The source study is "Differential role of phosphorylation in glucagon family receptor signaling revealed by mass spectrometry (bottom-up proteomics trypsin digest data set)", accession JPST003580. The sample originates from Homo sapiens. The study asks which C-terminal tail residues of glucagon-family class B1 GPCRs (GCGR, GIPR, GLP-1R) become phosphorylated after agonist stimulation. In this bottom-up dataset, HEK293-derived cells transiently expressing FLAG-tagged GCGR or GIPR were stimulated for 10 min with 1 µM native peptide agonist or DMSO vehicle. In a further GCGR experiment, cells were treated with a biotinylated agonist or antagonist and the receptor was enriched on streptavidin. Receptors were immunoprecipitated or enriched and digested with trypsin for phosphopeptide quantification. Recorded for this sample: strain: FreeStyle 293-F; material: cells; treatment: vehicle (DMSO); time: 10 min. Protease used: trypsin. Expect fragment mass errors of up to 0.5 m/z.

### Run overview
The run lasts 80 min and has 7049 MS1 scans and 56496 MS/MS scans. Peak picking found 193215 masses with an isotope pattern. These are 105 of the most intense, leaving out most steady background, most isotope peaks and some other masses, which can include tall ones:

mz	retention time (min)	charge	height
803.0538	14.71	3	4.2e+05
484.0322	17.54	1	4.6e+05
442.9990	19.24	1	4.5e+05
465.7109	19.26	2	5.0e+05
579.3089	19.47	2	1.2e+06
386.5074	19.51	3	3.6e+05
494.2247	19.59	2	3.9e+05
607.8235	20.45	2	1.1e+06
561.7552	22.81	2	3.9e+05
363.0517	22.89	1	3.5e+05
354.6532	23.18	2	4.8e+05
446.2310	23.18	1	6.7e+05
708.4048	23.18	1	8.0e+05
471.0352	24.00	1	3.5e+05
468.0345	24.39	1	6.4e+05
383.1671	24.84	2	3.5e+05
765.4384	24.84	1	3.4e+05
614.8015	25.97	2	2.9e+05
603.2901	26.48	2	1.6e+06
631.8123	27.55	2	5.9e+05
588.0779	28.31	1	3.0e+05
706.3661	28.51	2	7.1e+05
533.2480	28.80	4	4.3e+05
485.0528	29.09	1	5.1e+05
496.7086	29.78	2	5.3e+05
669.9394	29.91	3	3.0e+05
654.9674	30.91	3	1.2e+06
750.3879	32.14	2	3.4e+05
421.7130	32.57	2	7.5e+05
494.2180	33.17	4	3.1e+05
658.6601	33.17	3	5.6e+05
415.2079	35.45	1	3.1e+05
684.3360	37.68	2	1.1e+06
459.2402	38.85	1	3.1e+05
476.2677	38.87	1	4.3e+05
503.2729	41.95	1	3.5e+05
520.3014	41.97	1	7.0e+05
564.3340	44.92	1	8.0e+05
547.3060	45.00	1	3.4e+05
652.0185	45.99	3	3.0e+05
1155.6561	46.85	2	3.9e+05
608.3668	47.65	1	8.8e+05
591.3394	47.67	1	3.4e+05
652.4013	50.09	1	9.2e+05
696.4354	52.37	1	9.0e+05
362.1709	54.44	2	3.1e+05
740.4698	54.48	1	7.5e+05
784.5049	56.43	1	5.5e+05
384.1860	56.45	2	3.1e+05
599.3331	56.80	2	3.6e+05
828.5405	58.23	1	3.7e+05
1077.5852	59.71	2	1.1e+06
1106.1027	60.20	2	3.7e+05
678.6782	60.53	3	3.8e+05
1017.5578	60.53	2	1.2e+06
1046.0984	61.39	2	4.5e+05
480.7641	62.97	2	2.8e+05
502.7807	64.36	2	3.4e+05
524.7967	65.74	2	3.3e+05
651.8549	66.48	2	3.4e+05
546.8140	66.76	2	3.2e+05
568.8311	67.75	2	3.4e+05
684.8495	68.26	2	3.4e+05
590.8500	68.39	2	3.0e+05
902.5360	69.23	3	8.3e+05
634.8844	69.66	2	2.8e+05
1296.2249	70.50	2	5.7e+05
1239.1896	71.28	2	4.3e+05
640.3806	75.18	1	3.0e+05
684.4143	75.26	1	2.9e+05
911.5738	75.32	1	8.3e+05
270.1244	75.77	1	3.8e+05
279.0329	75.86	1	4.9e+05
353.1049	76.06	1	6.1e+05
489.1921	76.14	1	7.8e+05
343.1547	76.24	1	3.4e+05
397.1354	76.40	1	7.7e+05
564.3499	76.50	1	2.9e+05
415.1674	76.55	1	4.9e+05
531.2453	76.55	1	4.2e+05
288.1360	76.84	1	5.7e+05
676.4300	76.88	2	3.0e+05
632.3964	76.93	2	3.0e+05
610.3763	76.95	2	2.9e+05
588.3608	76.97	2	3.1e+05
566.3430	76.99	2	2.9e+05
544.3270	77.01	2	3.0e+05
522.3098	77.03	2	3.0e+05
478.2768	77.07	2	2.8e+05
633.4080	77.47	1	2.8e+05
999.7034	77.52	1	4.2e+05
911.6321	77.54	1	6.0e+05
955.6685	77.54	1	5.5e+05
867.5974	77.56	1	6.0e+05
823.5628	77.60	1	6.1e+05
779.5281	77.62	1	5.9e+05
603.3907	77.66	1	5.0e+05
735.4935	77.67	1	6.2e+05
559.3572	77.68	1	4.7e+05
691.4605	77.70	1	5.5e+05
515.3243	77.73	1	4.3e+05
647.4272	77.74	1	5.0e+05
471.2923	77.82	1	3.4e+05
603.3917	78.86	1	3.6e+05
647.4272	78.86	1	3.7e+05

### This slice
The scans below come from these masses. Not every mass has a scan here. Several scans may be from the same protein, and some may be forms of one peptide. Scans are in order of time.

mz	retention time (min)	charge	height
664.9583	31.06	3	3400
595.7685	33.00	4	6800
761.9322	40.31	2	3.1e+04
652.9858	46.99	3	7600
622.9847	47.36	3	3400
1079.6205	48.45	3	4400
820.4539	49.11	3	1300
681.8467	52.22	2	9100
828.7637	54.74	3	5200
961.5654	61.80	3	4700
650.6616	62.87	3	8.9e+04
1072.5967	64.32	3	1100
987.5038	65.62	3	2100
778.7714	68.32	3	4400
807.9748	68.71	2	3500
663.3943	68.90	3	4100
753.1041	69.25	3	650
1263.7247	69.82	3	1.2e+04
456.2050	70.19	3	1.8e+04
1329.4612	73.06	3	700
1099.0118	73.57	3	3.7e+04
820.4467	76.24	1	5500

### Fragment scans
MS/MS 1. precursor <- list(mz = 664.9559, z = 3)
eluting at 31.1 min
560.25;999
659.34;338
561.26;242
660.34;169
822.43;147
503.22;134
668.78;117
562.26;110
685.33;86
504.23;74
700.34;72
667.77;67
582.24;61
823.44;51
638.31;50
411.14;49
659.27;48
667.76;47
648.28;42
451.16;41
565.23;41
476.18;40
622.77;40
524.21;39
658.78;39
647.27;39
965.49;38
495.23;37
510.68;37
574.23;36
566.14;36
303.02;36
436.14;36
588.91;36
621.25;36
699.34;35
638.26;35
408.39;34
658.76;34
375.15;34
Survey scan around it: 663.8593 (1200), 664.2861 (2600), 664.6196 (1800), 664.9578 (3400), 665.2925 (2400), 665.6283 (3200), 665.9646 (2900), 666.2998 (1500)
Putative peptide: no reliable match

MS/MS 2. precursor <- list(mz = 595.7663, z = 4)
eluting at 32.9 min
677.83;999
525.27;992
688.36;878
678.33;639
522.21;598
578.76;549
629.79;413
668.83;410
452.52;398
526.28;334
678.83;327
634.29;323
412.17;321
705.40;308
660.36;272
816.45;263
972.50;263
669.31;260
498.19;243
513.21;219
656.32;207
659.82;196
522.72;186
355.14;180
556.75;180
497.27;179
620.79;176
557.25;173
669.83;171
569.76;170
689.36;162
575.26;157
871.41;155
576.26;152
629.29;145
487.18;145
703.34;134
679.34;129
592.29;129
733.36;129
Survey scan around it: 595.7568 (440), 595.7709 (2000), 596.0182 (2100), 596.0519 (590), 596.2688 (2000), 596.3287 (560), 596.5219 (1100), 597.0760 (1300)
Putative peptide: YGYLHLYDLESGVC[Carbamidomethyl]IC[Carbamidomethyl]M[Oxidation]NR isolated at M+1
Reliability: about even, 50%
Competing matches: YGYLHLYDLESGVC[Carbamidomethyl]IC[Carbamidomethyl]M[Oxidation]N[Deamidated]R (about even, 45%)
A deamidated peptide is hard to tell from a heavier isotope of the unmodified one.
Peak identities for the leading candidate:
m/z 355.14: y5++
m/z 497.27: b4
m/z 513.21: b8++ or y8++
m/z 556.75: y9++
m/z 569.76: b9++
m/z 634.29: b5 or b10++
m/z 668.83: b11-H2O++ or y11-H2O++
m/z 677.83: y11++ or b11++
m/z 972.50: b16++

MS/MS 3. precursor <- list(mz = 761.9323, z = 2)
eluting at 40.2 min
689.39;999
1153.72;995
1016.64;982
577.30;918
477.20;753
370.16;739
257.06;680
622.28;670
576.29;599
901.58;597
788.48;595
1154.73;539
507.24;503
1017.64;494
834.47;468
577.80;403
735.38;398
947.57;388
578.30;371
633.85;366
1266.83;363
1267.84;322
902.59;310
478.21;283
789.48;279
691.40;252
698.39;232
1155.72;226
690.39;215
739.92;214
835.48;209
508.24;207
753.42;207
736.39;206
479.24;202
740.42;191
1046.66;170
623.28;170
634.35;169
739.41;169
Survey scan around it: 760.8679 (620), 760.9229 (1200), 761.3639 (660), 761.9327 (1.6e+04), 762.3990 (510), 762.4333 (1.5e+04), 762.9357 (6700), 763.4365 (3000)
Putative peptide: [Carbamidomethyl]-AKIHDIVLVGGSTR
Reliability: highly likely, 90%
Peak identities:
m/z 257.06: b2
m/z 370.16: b3
m/z 477.20: y5
m/z 478.21: y5 isotope
m/z 507.24: b4
m/z 508.24: b4 isotope
m/z 576.29: y6
m/z 577.30: y11++
m/z 622.28: b5
m/z 623.28: b5 isotope
m/z 633.85: y12++
m/z 689.39: y7
m/z 690.39: y7 isotope
m/z 698.39: y13++
m/z 735.38: b6
m/z 736.39: b6 isotope
m/z 788.48: y8
m/z 789.48: y8 isotope
m/z 834.47: b7
m/z 835.48: b7 isotope
m/z 901.58: y9
m/z 902.59: y9 isotope
m/z 947.57: b8
m/z 1016.64: y10
m/z 1017.64: y10 isotope
m/z 1046.66: b9
m/z 1153.72: y11
m/z 1154.73: y11 isotope
m/z 1266.83: y12
m/z 1267.84: y12 isotope

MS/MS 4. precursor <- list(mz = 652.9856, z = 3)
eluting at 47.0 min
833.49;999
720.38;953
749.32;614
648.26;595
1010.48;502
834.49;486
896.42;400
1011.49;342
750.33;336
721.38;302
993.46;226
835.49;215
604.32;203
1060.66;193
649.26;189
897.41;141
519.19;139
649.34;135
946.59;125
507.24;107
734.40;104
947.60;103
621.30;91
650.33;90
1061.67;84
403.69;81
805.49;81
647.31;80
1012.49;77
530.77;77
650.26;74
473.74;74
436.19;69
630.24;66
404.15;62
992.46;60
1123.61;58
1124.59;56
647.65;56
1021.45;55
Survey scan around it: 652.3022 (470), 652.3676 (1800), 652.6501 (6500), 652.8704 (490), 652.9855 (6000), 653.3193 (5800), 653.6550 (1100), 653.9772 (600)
Putative peptide: VQAHAAAALINFTEDC[Carbamidomethyl]PK isolated at M+1
Reliability: highly likely, 90%
Peak identities:
m/z 404.15: y3
m/z 436.19: b4
m/z 473.74: b10++
m/z 507.24: b5
m/z 519.19: y4
m/z 530.77: b11++
m/z 604.32: b12++
m/z 630.24: y5-H2O
m/z 648.26: y5
m/z 720.38: b8
m/z 721.38: b8 isotope
m/z 749.32: y6
m/z 750.33: y6 isotope
m/z 833.49: b9
m/z 834.49: b9 isotope
m/z 896.42: y7
m/z 897.41: y7 isotope
m/z 946.59: b10
m/z 992.46: y8-H2O
m/z 993.46: y8-NH3
m/z 1010.48: y8
m/z 1011.49: y8 isotope
m/z 1060.66: b11
m/z 1061.67: b11 isotope
m/z 1123.61: y9

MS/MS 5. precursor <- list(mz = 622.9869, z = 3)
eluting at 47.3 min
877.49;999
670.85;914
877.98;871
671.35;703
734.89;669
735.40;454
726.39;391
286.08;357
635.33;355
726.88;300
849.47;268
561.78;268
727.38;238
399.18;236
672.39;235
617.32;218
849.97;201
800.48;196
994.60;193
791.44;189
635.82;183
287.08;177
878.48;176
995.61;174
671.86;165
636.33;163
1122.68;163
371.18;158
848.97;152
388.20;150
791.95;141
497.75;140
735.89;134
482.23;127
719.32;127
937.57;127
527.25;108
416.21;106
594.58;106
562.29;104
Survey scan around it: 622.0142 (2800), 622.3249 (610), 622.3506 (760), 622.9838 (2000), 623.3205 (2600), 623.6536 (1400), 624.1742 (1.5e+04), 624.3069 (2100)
Putative peptide: IGDLQAFQGHGAGNLAGLK
Reliability: almost certain, 99%
Peak identities:
m/z 286.08: b3
m/z 371.18: y4-NH3 or a4
m/z 388.20: y4
m/z 399.18: b4
m/z 497.75: y11++
m/z 527.25: b5
m/z 561.78: y12++
m/z 617.32: precursor-H2O+++
m/z 635.33: y13++
m/z 670.85: y14++
m/z 672.39: y7
m/z 734.89: y15++
m/z 791.44: y16++
m/z 800.48: y9
m/z 848.97: y17++
m/z 877.49: y18++
m/z 937.57: y10
m/z 994.60: y11
m/z 1122.68: y12

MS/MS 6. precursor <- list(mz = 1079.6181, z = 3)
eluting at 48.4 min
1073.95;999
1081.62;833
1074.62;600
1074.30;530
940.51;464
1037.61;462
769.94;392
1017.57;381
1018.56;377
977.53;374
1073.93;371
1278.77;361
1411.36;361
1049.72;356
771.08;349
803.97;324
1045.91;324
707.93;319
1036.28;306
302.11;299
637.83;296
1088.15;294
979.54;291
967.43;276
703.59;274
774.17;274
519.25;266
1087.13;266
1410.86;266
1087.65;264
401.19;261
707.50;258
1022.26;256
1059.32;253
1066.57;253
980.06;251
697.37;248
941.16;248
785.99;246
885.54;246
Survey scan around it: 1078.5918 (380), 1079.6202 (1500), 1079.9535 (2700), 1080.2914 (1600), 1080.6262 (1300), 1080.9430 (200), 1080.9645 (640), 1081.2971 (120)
Putative peptide: IISRGANFLTQILLRPGASDLTGSFRLYR isolated at M+1
Reliability: about even, 45%
Competing matches: LAPQAERALVLELAKQQILDGLHLTSRPR (less likely, 15%); IISRGAN[Deamidated]FLTQILLRPGASDLTGSFRLYR (less likely, 5%)
Peak identities for the leading candidate:
m/z 1410.86: b13-NH3

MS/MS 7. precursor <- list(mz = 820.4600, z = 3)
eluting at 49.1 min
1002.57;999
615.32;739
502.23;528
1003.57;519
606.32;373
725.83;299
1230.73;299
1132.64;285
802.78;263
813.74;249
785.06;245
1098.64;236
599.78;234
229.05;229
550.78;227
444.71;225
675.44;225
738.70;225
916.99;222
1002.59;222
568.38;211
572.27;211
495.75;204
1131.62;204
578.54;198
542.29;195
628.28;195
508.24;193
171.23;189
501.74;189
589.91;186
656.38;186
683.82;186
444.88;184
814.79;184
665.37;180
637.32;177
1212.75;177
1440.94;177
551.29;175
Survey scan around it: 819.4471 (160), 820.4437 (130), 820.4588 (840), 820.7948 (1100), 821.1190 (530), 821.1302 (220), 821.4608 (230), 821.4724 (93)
Putative peptide: no peptide assigned

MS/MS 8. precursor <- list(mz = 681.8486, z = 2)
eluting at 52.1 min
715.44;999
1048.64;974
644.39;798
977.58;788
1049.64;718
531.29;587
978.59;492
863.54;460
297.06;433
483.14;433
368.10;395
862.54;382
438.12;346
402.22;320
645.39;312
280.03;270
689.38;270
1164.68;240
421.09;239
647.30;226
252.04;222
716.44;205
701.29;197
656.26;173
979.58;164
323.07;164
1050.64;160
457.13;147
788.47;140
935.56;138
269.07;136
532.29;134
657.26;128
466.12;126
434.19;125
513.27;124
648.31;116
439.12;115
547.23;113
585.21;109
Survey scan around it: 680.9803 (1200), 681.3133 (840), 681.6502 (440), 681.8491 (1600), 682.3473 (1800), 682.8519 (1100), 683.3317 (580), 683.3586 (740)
Putative peptide: unidentified

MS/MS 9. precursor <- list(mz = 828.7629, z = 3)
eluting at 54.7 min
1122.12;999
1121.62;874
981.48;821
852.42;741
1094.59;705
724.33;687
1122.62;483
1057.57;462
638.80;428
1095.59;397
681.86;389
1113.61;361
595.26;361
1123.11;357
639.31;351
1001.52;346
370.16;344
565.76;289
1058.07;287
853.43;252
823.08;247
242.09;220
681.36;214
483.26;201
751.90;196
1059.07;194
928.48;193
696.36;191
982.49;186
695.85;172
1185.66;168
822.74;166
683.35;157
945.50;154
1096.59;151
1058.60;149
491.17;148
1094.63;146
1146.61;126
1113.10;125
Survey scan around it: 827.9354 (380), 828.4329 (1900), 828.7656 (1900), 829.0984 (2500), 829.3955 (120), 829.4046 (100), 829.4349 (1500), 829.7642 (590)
Putative peptide: FTC[Carbamidomethyl]ITDTPEIVLAKNNALTM[Oxidation]SK isolated at M+1
Reliability: about even, 50%
Peak identities:
m/z 595.26: y5
m/z 639.31: b11++
m/z 695.85: b12++
m/z 823.08: y15++
m/z 852.42: b15++
m/z 981.48: y18++
m/z 1001.52: b18++

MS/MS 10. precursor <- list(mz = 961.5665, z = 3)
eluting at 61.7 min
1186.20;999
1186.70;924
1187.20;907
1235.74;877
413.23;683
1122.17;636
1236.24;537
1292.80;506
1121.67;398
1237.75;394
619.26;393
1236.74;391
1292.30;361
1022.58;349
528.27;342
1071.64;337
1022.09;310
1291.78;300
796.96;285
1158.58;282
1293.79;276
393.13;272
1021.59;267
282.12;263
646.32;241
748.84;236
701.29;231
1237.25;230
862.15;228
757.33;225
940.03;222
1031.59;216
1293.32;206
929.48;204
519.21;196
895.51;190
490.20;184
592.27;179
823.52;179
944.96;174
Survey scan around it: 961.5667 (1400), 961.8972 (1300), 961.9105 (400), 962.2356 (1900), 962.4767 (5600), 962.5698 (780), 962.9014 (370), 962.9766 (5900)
Putative peptide: unknown

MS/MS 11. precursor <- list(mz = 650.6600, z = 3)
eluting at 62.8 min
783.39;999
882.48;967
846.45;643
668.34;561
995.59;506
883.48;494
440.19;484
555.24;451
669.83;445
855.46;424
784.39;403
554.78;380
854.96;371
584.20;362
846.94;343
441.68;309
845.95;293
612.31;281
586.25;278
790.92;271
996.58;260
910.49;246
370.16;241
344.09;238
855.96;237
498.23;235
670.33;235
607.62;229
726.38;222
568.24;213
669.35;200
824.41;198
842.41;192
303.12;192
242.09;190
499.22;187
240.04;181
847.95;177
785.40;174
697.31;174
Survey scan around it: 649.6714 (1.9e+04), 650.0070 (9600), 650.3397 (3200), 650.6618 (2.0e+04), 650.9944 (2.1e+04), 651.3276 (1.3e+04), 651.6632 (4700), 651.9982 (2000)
Putative peptide: LQQELDDLLVDLDHQR
Reliability: almost certain, 99%
Peak identities:
m/z 242.09: b2
m/z 303.12: y2
m/z 370.16: b3
m/z 440.19: y3
m/z 441.68: y7++
m/z 498.23: y8++
m/z 554.78: y9++
m/z 555.24: y4
m/z 584.20: b10++
m/z 612.31: b5 or y10++
m/z 668.34: y5
m/z 669.35: y5 isotope
m/z 669.83: y11++
m/z 726.38: y12++
m/z 783.39: y6
m/z 784.39: y6 isotope
m/z 790.92: y13++
m/z 824.41: b14++ or b7-H2O
m/z 842.41: b7
m/z 845.95: y14-H2O++
m/z 854.96: y14++
m/z 882.48: y7
m/z 883.48: y7 isotope
m/z 995.59: y8
m/z 996.58: y8 isotope

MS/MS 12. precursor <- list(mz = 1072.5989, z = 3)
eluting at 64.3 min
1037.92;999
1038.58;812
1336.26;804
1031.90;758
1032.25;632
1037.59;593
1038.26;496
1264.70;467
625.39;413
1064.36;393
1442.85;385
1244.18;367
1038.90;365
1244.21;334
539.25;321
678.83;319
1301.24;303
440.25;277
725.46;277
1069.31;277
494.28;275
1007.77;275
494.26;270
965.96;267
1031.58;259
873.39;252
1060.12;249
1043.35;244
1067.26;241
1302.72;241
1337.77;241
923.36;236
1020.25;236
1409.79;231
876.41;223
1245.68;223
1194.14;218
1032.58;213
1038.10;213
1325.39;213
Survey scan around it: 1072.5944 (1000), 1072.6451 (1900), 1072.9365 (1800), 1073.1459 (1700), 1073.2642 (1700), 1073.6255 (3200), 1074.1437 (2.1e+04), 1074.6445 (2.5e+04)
Putative peptide: no reliable match

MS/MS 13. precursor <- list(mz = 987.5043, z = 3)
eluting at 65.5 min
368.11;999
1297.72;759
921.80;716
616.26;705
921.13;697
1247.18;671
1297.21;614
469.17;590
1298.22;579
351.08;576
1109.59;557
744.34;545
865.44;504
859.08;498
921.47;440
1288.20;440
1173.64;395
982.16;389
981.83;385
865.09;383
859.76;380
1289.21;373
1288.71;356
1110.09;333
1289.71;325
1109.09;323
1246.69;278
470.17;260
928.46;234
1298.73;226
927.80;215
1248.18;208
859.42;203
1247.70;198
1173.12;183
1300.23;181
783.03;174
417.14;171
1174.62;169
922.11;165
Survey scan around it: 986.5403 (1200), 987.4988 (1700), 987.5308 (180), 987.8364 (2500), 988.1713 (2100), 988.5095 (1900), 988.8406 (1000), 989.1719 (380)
Putative peptide: no peptide assigned

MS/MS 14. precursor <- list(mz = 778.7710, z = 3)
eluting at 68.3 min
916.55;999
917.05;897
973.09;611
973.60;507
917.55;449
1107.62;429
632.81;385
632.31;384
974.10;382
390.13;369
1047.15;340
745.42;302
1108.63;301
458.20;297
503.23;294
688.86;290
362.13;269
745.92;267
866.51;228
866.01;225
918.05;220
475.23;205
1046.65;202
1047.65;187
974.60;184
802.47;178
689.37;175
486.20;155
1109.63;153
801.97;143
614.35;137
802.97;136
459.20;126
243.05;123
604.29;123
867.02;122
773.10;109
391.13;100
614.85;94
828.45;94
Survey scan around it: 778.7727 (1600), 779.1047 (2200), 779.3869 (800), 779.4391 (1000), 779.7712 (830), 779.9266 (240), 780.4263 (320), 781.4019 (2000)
Putative peptide: GANFLTQILLRPGASDLTGSFR
Reliability: highly likely, 90%
Peak identities:
m/z 243.05: b3
m/z 362.13: a4
m/z 390.13: b4
m/z 391.13: b4 isotope
m/z 475.23: a5
m/z 486.20: b5-NH3
m/z 503.23: b5
m/z 604.29: b6
m/z 614.35: b11++
m/z 632.81: y12++
m/z 688.86: y13++
m/z 745.42: y14++
m/z 773.10: precursor-H2O+++
m/z 801.97: y15++
m/z 866.01: y16++
m/z 916.55: y17++
m/z 973.09: y18++
m/z 1046.65: y19++
m/z 1107.62: y11
m/z 1108.63: y11 isotope

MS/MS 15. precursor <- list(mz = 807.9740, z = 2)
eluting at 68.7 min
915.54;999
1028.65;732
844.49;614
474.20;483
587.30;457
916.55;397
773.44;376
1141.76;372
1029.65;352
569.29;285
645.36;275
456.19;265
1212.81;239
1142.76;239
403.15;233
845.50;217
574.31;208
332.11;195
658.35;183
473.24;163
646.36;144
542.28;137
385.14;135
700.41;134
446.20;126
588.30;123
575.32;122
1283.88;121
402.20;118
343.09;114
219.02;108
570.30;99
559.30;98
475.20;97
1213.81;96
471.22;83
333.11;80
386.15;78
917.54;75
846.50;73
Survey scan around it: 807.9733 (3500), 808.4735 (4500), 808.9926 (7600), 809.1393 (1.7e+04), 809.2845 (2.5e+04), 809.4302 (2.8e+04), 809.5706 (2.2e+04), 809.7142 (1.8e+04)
Putative peptide: SMLAALIAAQATALNR
Reliability: almost certain, 99%
Peak identities:
m/z 219.02: b2
m/z 332.11: b3
m/z 385.14: b4-H2O or y3-NH3
m/z 402.20: y3
m/z 403.15: b4
m/z 446.20: a5
m/z 456.19: b5-H2O
m/z 473.24: y4
m/z 474.20: b5
m/z 475.20: b5 isotope
m/z 559.30: a6
m/z 569.29: b6-H2O
m/z 570.30: b6-H2O isotope
m/z 574.31: y5
m/z 587.30: b6
m/z 588.30: b6 isotope
m/z 645.36: y6
m/z 646.36: y6 isotope
m/z 700.41: b7
m/z 773.44: y7
m/z 844.49: y8
m/z 845.50: y8 isotope
m/z 915.54: y9
m/z 916.55: y9 isotope
m/z 1028.65: y10
m/z 1029.65: y10 isotope
m/z 1141.76: y11
m/z 1142.76: y11 isotope
m/z 1212.81: y12
m/z 1213.81: y12 isotope
m/z 1283.88: y13

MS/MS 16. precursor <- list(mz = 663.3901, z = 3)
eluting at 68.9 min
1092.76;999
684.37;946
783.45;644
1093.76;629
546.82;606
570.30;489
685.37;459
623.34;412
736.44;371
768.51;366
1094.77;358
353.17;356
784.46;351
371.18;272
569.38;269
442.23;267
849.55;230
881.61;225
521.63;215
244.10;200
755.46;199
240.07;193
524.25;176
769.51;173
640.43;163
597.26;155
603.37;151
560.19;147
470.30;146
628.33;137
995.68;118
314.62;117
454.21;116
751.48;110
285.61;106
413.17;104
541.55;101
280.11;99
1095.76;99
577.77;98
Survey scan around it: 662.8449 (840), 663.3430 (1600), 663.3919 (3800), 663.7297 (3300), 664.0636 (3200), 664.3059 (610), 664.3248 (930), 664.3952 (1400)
Putative peptide: KPTLDKPSPETFVKSAIK isolated at M+2
Reliability: less likely, 30%
Peak identities:
m/z 560.19: y10++
m/z 628.33: y6-NH3
m/z 849.55: b8-H2O

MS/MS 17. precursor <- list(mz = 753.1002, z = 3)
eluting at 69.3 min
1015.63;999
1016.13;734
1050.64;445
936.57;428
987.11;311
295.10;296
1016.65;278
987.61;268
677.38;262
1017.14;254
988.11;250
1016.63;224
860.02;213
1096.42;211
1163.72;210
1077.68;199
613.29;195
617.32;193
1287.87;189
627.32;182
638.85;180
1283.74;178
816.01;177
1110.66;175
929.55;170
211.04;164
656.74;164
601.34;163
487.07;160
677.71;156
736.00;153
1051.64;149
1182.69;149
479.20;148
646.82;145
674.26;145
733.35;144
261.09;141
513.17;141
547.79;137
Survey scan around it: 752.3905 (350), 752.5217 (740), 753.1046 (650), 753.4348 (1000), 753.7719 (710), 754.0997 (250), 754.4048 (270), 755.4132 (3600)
Putative peptide: NLGPSASLQLLLNPLLHGSAGGK
Reliability: highly likely, 90%
Peak identities:
m/z 211.04: b2-NH3
m/z 261.09: y3
m/z 547.79: b11++
m/z 613.29: y7
m/z 627.32: b7
m/z 638.85: y13++
m/z 677.38: y21+++
m/z 816.01: y16++
m/z 929.55: y19-H2O++
m/z 936.57: y10
m/z 987.11: y20++
m/z 1015.63: y21++
m/z 1050.64: y11
m/z 1051.64: y11 isotope
m/z 1077.68: b11-NH3
m/z 1163.72: y12

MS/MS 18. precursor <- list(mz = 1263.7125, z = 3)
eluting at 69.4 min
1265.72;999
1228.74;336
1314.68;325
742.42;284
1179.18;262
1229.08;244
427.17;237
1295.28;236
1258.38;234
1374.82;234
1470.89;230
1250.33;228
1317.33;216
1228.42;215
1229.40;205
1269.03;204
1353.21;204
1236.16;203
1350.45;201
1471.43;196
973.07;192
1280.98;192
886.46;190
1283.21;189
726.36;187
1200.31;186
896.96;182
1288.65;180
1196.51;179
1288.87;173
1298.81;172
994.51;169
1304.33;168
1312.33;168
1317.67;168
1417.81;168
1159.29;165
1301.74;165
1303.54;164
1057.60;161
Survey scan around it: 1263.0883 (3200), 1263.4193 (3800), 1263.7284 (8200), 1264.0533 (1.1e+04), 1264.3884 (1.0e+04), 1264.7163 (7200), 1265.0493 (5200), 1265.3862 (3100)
Putative peptide: LLAEKVVYVGVWIPALLLTIPDFIFANVSEADDR isolated at M+2
Reliability: less likely, 20%
Competing matches: PLVLWSLTLAVFSIFGALRTGAYM[Oxidation]VYILMTKGLK (less likely, 10%)
The fragments do not clearly separate these candidates.
Peak identities for the leading candidate:
m/z 427.17: b4
m/z 1159.29: y21++
m/z 1470.89: b13

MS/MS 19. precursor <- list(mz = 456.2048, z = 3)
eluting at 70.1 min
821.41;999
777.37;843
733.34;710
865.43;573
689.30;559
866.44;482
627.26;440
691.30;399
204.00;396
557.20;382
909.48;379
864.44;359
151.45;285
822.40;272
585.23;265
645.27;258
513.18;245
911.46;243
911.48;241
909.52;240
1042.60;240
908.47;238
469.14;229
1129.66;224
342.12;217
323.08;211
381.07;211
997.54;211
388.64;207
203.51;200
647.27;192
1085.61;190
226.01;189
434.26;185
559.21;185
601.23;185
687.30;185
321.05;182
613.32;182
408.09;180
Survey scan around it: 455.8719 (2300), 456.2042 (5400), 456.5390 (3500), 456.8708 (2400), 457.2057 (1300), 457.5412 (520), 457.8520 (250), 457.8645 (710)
Putative peptide: MAYHSGYGAHGSK isolated at M+1
Reliability: less likely, 35%
Peak identities:
m/z 388.64: y8++ or y11+++
m/z 434.26: b8++
m/z 601.23: b12-H2O++
m/z 647.27: b6

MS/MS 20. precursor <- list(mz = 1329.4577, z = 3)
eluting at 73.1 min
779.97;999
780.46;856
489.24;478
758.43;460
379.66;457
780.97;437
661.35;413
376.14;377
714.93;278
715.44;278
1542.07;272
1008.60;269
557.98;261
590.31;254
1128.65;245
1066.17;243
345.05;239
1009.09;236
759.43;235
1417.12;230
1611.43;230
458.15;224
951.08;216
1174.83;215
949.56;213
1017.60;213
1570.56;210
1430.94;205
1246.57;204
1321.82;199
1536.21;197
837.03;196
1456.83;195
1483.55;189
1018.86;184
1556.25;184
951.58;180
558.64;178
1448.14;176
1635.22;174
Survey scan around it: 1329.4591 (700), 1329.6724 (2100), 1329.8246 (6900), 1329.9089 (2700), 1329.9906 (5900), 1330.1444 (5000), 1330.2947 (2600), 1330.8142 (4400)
Putative peptide: VSIPM[Oxidation]VRILAPVLVLLSLLSAAGLIAFC[Carbamidomethyl]SHLLLWRK
Reliability: about even, 60%
Peak identities:
m/z 489.24: y3
m/z 715.44: y5
m/z 1008.60: b9-NH3
m/z 1066.17: b20++
m/z 1430.94: y11

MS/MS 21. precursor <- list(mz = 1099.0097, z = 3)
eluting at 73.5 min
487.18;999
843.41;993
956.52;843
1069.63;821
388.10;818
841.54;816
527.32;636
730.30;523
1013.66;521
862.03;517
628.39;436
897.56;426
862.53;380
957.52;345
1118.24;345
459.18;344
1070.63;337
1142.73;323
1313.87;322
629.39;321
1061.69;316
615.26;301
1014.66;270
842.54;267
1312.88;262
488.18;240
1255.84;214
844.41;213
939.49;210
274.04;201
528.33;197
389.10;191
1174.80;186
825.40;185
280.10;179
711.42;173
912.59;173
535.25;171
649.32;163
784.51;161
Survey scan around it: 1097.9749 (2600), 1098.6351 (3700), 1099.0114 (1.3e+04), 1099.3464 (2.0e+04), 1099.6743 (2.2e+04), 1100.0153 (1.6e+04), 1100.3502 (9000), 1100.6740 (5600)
Putative peptide: C[Carbamidomethyl]SGGC[Carbamidomethyl]GGGC[Carbamidomethyl]GGGC[Carbamidomethyl]GGGC[Carbamidomethyl]GGGC[Carbamidomethyl]GGC[Carbamidomethyl]GGGC[Carbamidomethyl]GSYTTC[Carbamidomethyl]R
Reliability: about even, 60%
Peak identities:
m/z 862.53: y17++
m/z 1061.69: y9
m/z 1118.24: y10 or b26++

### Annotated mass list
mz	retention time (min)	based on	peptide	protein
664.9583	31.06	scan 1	not assigned	-
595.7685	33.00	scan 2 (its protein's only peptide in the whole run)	YGYLHLYDLESGVC[Carbamidomethyl]IC[Carbamidomethyl]M[Oxidation]NR isolated at M+1 (uncertain)	CLTCL1 (rests on one peptide)
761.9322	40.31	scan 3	[Carbamidomethyl]-AKIHDIVLVGGSTR	HSPA1L
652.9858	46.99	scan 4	VQAHAAAALINFTEDC[Carbamidomethyl]PK isolated at M+1	IPO5
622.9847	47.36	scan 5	IGDLQAFQGHGAGNLAGLK	SLC3A2
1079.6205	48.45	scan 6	IISRGANFLTQILLRPGASDLTGSFRLYR isolated at M+1 (only a guess)	DPM1, if the peptide is right
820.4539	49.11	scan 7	not assigned	-
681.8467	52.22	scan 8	not assigned	-
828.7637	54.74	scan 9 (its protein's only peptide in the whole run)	FTC[Carbamidomethyl]ITDTPEIVLAKNNALTM[Oxidation]SK isolated at M+1 (uncertain)	NEB, if the peptide is right (rests on one peptide)
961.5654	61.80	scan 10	not assigned	-
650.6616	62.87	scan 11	LQQELDDLLVDLDHQR	MYH9
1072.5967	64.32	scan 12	not assigned	-
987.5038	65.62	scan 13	not assigned	-
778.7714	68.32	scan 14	GANFLTQILLRPGASDLTGSFR	DPM1
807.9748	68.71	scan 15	SMLAALIAAQATALNR	RAVER1
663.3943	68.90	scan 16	KPTLDKPSPETFVKSAIK isolated at M+2 (only a guess)	HSD17B12, if the peptide is right
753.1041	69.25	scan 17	NLGPSASLQLLLNPLLHGSAGGK	RAVER1
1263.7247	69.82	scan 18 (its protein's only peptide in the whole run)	LLAEKVVYVGVWIPALLLTIPDFIFANVSEADDR isolated at M+2 (only a guess)	CXCR4, if the peptide is right (rests on one peptide)
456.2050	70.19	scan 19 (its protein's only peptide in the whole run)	MAYHSGYGAHGSK isolated at M+1 (only a guess)	YIF1A, if the peptide is right (rests on one peptide)
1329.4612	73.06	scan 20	VSIPM[Oxidation]VRILAPVLVLLSLLSAAGLIAFC[Carbamidomethyl]SHLLLWRK (uncertain)	-
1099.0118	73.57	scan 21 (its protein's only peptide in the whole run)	C[Carbamidomethyl]SGGC[Carbamidomethyl]GGGC[Carbamidomethyl]GGGC[Carbamidomethyl]GGGC[Carbamidomethyl]GGGC[Carbamidomethyl]GGC[Carbamidomethyl]GGGC[Carbamidomethyl]GSYTTC[Carbamidomethyl]R (uncertain)	SCYGR10, if the peptide is right (rests on one peptide)
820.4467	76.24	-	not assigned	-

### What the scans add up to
- Scans 15 and 17: 2 peptides of Ribonucleoprotein PTB-binding 1 (RAVER1, Q8IY67). These scans cover residues 305-320 and 336-358 of its 606 residues.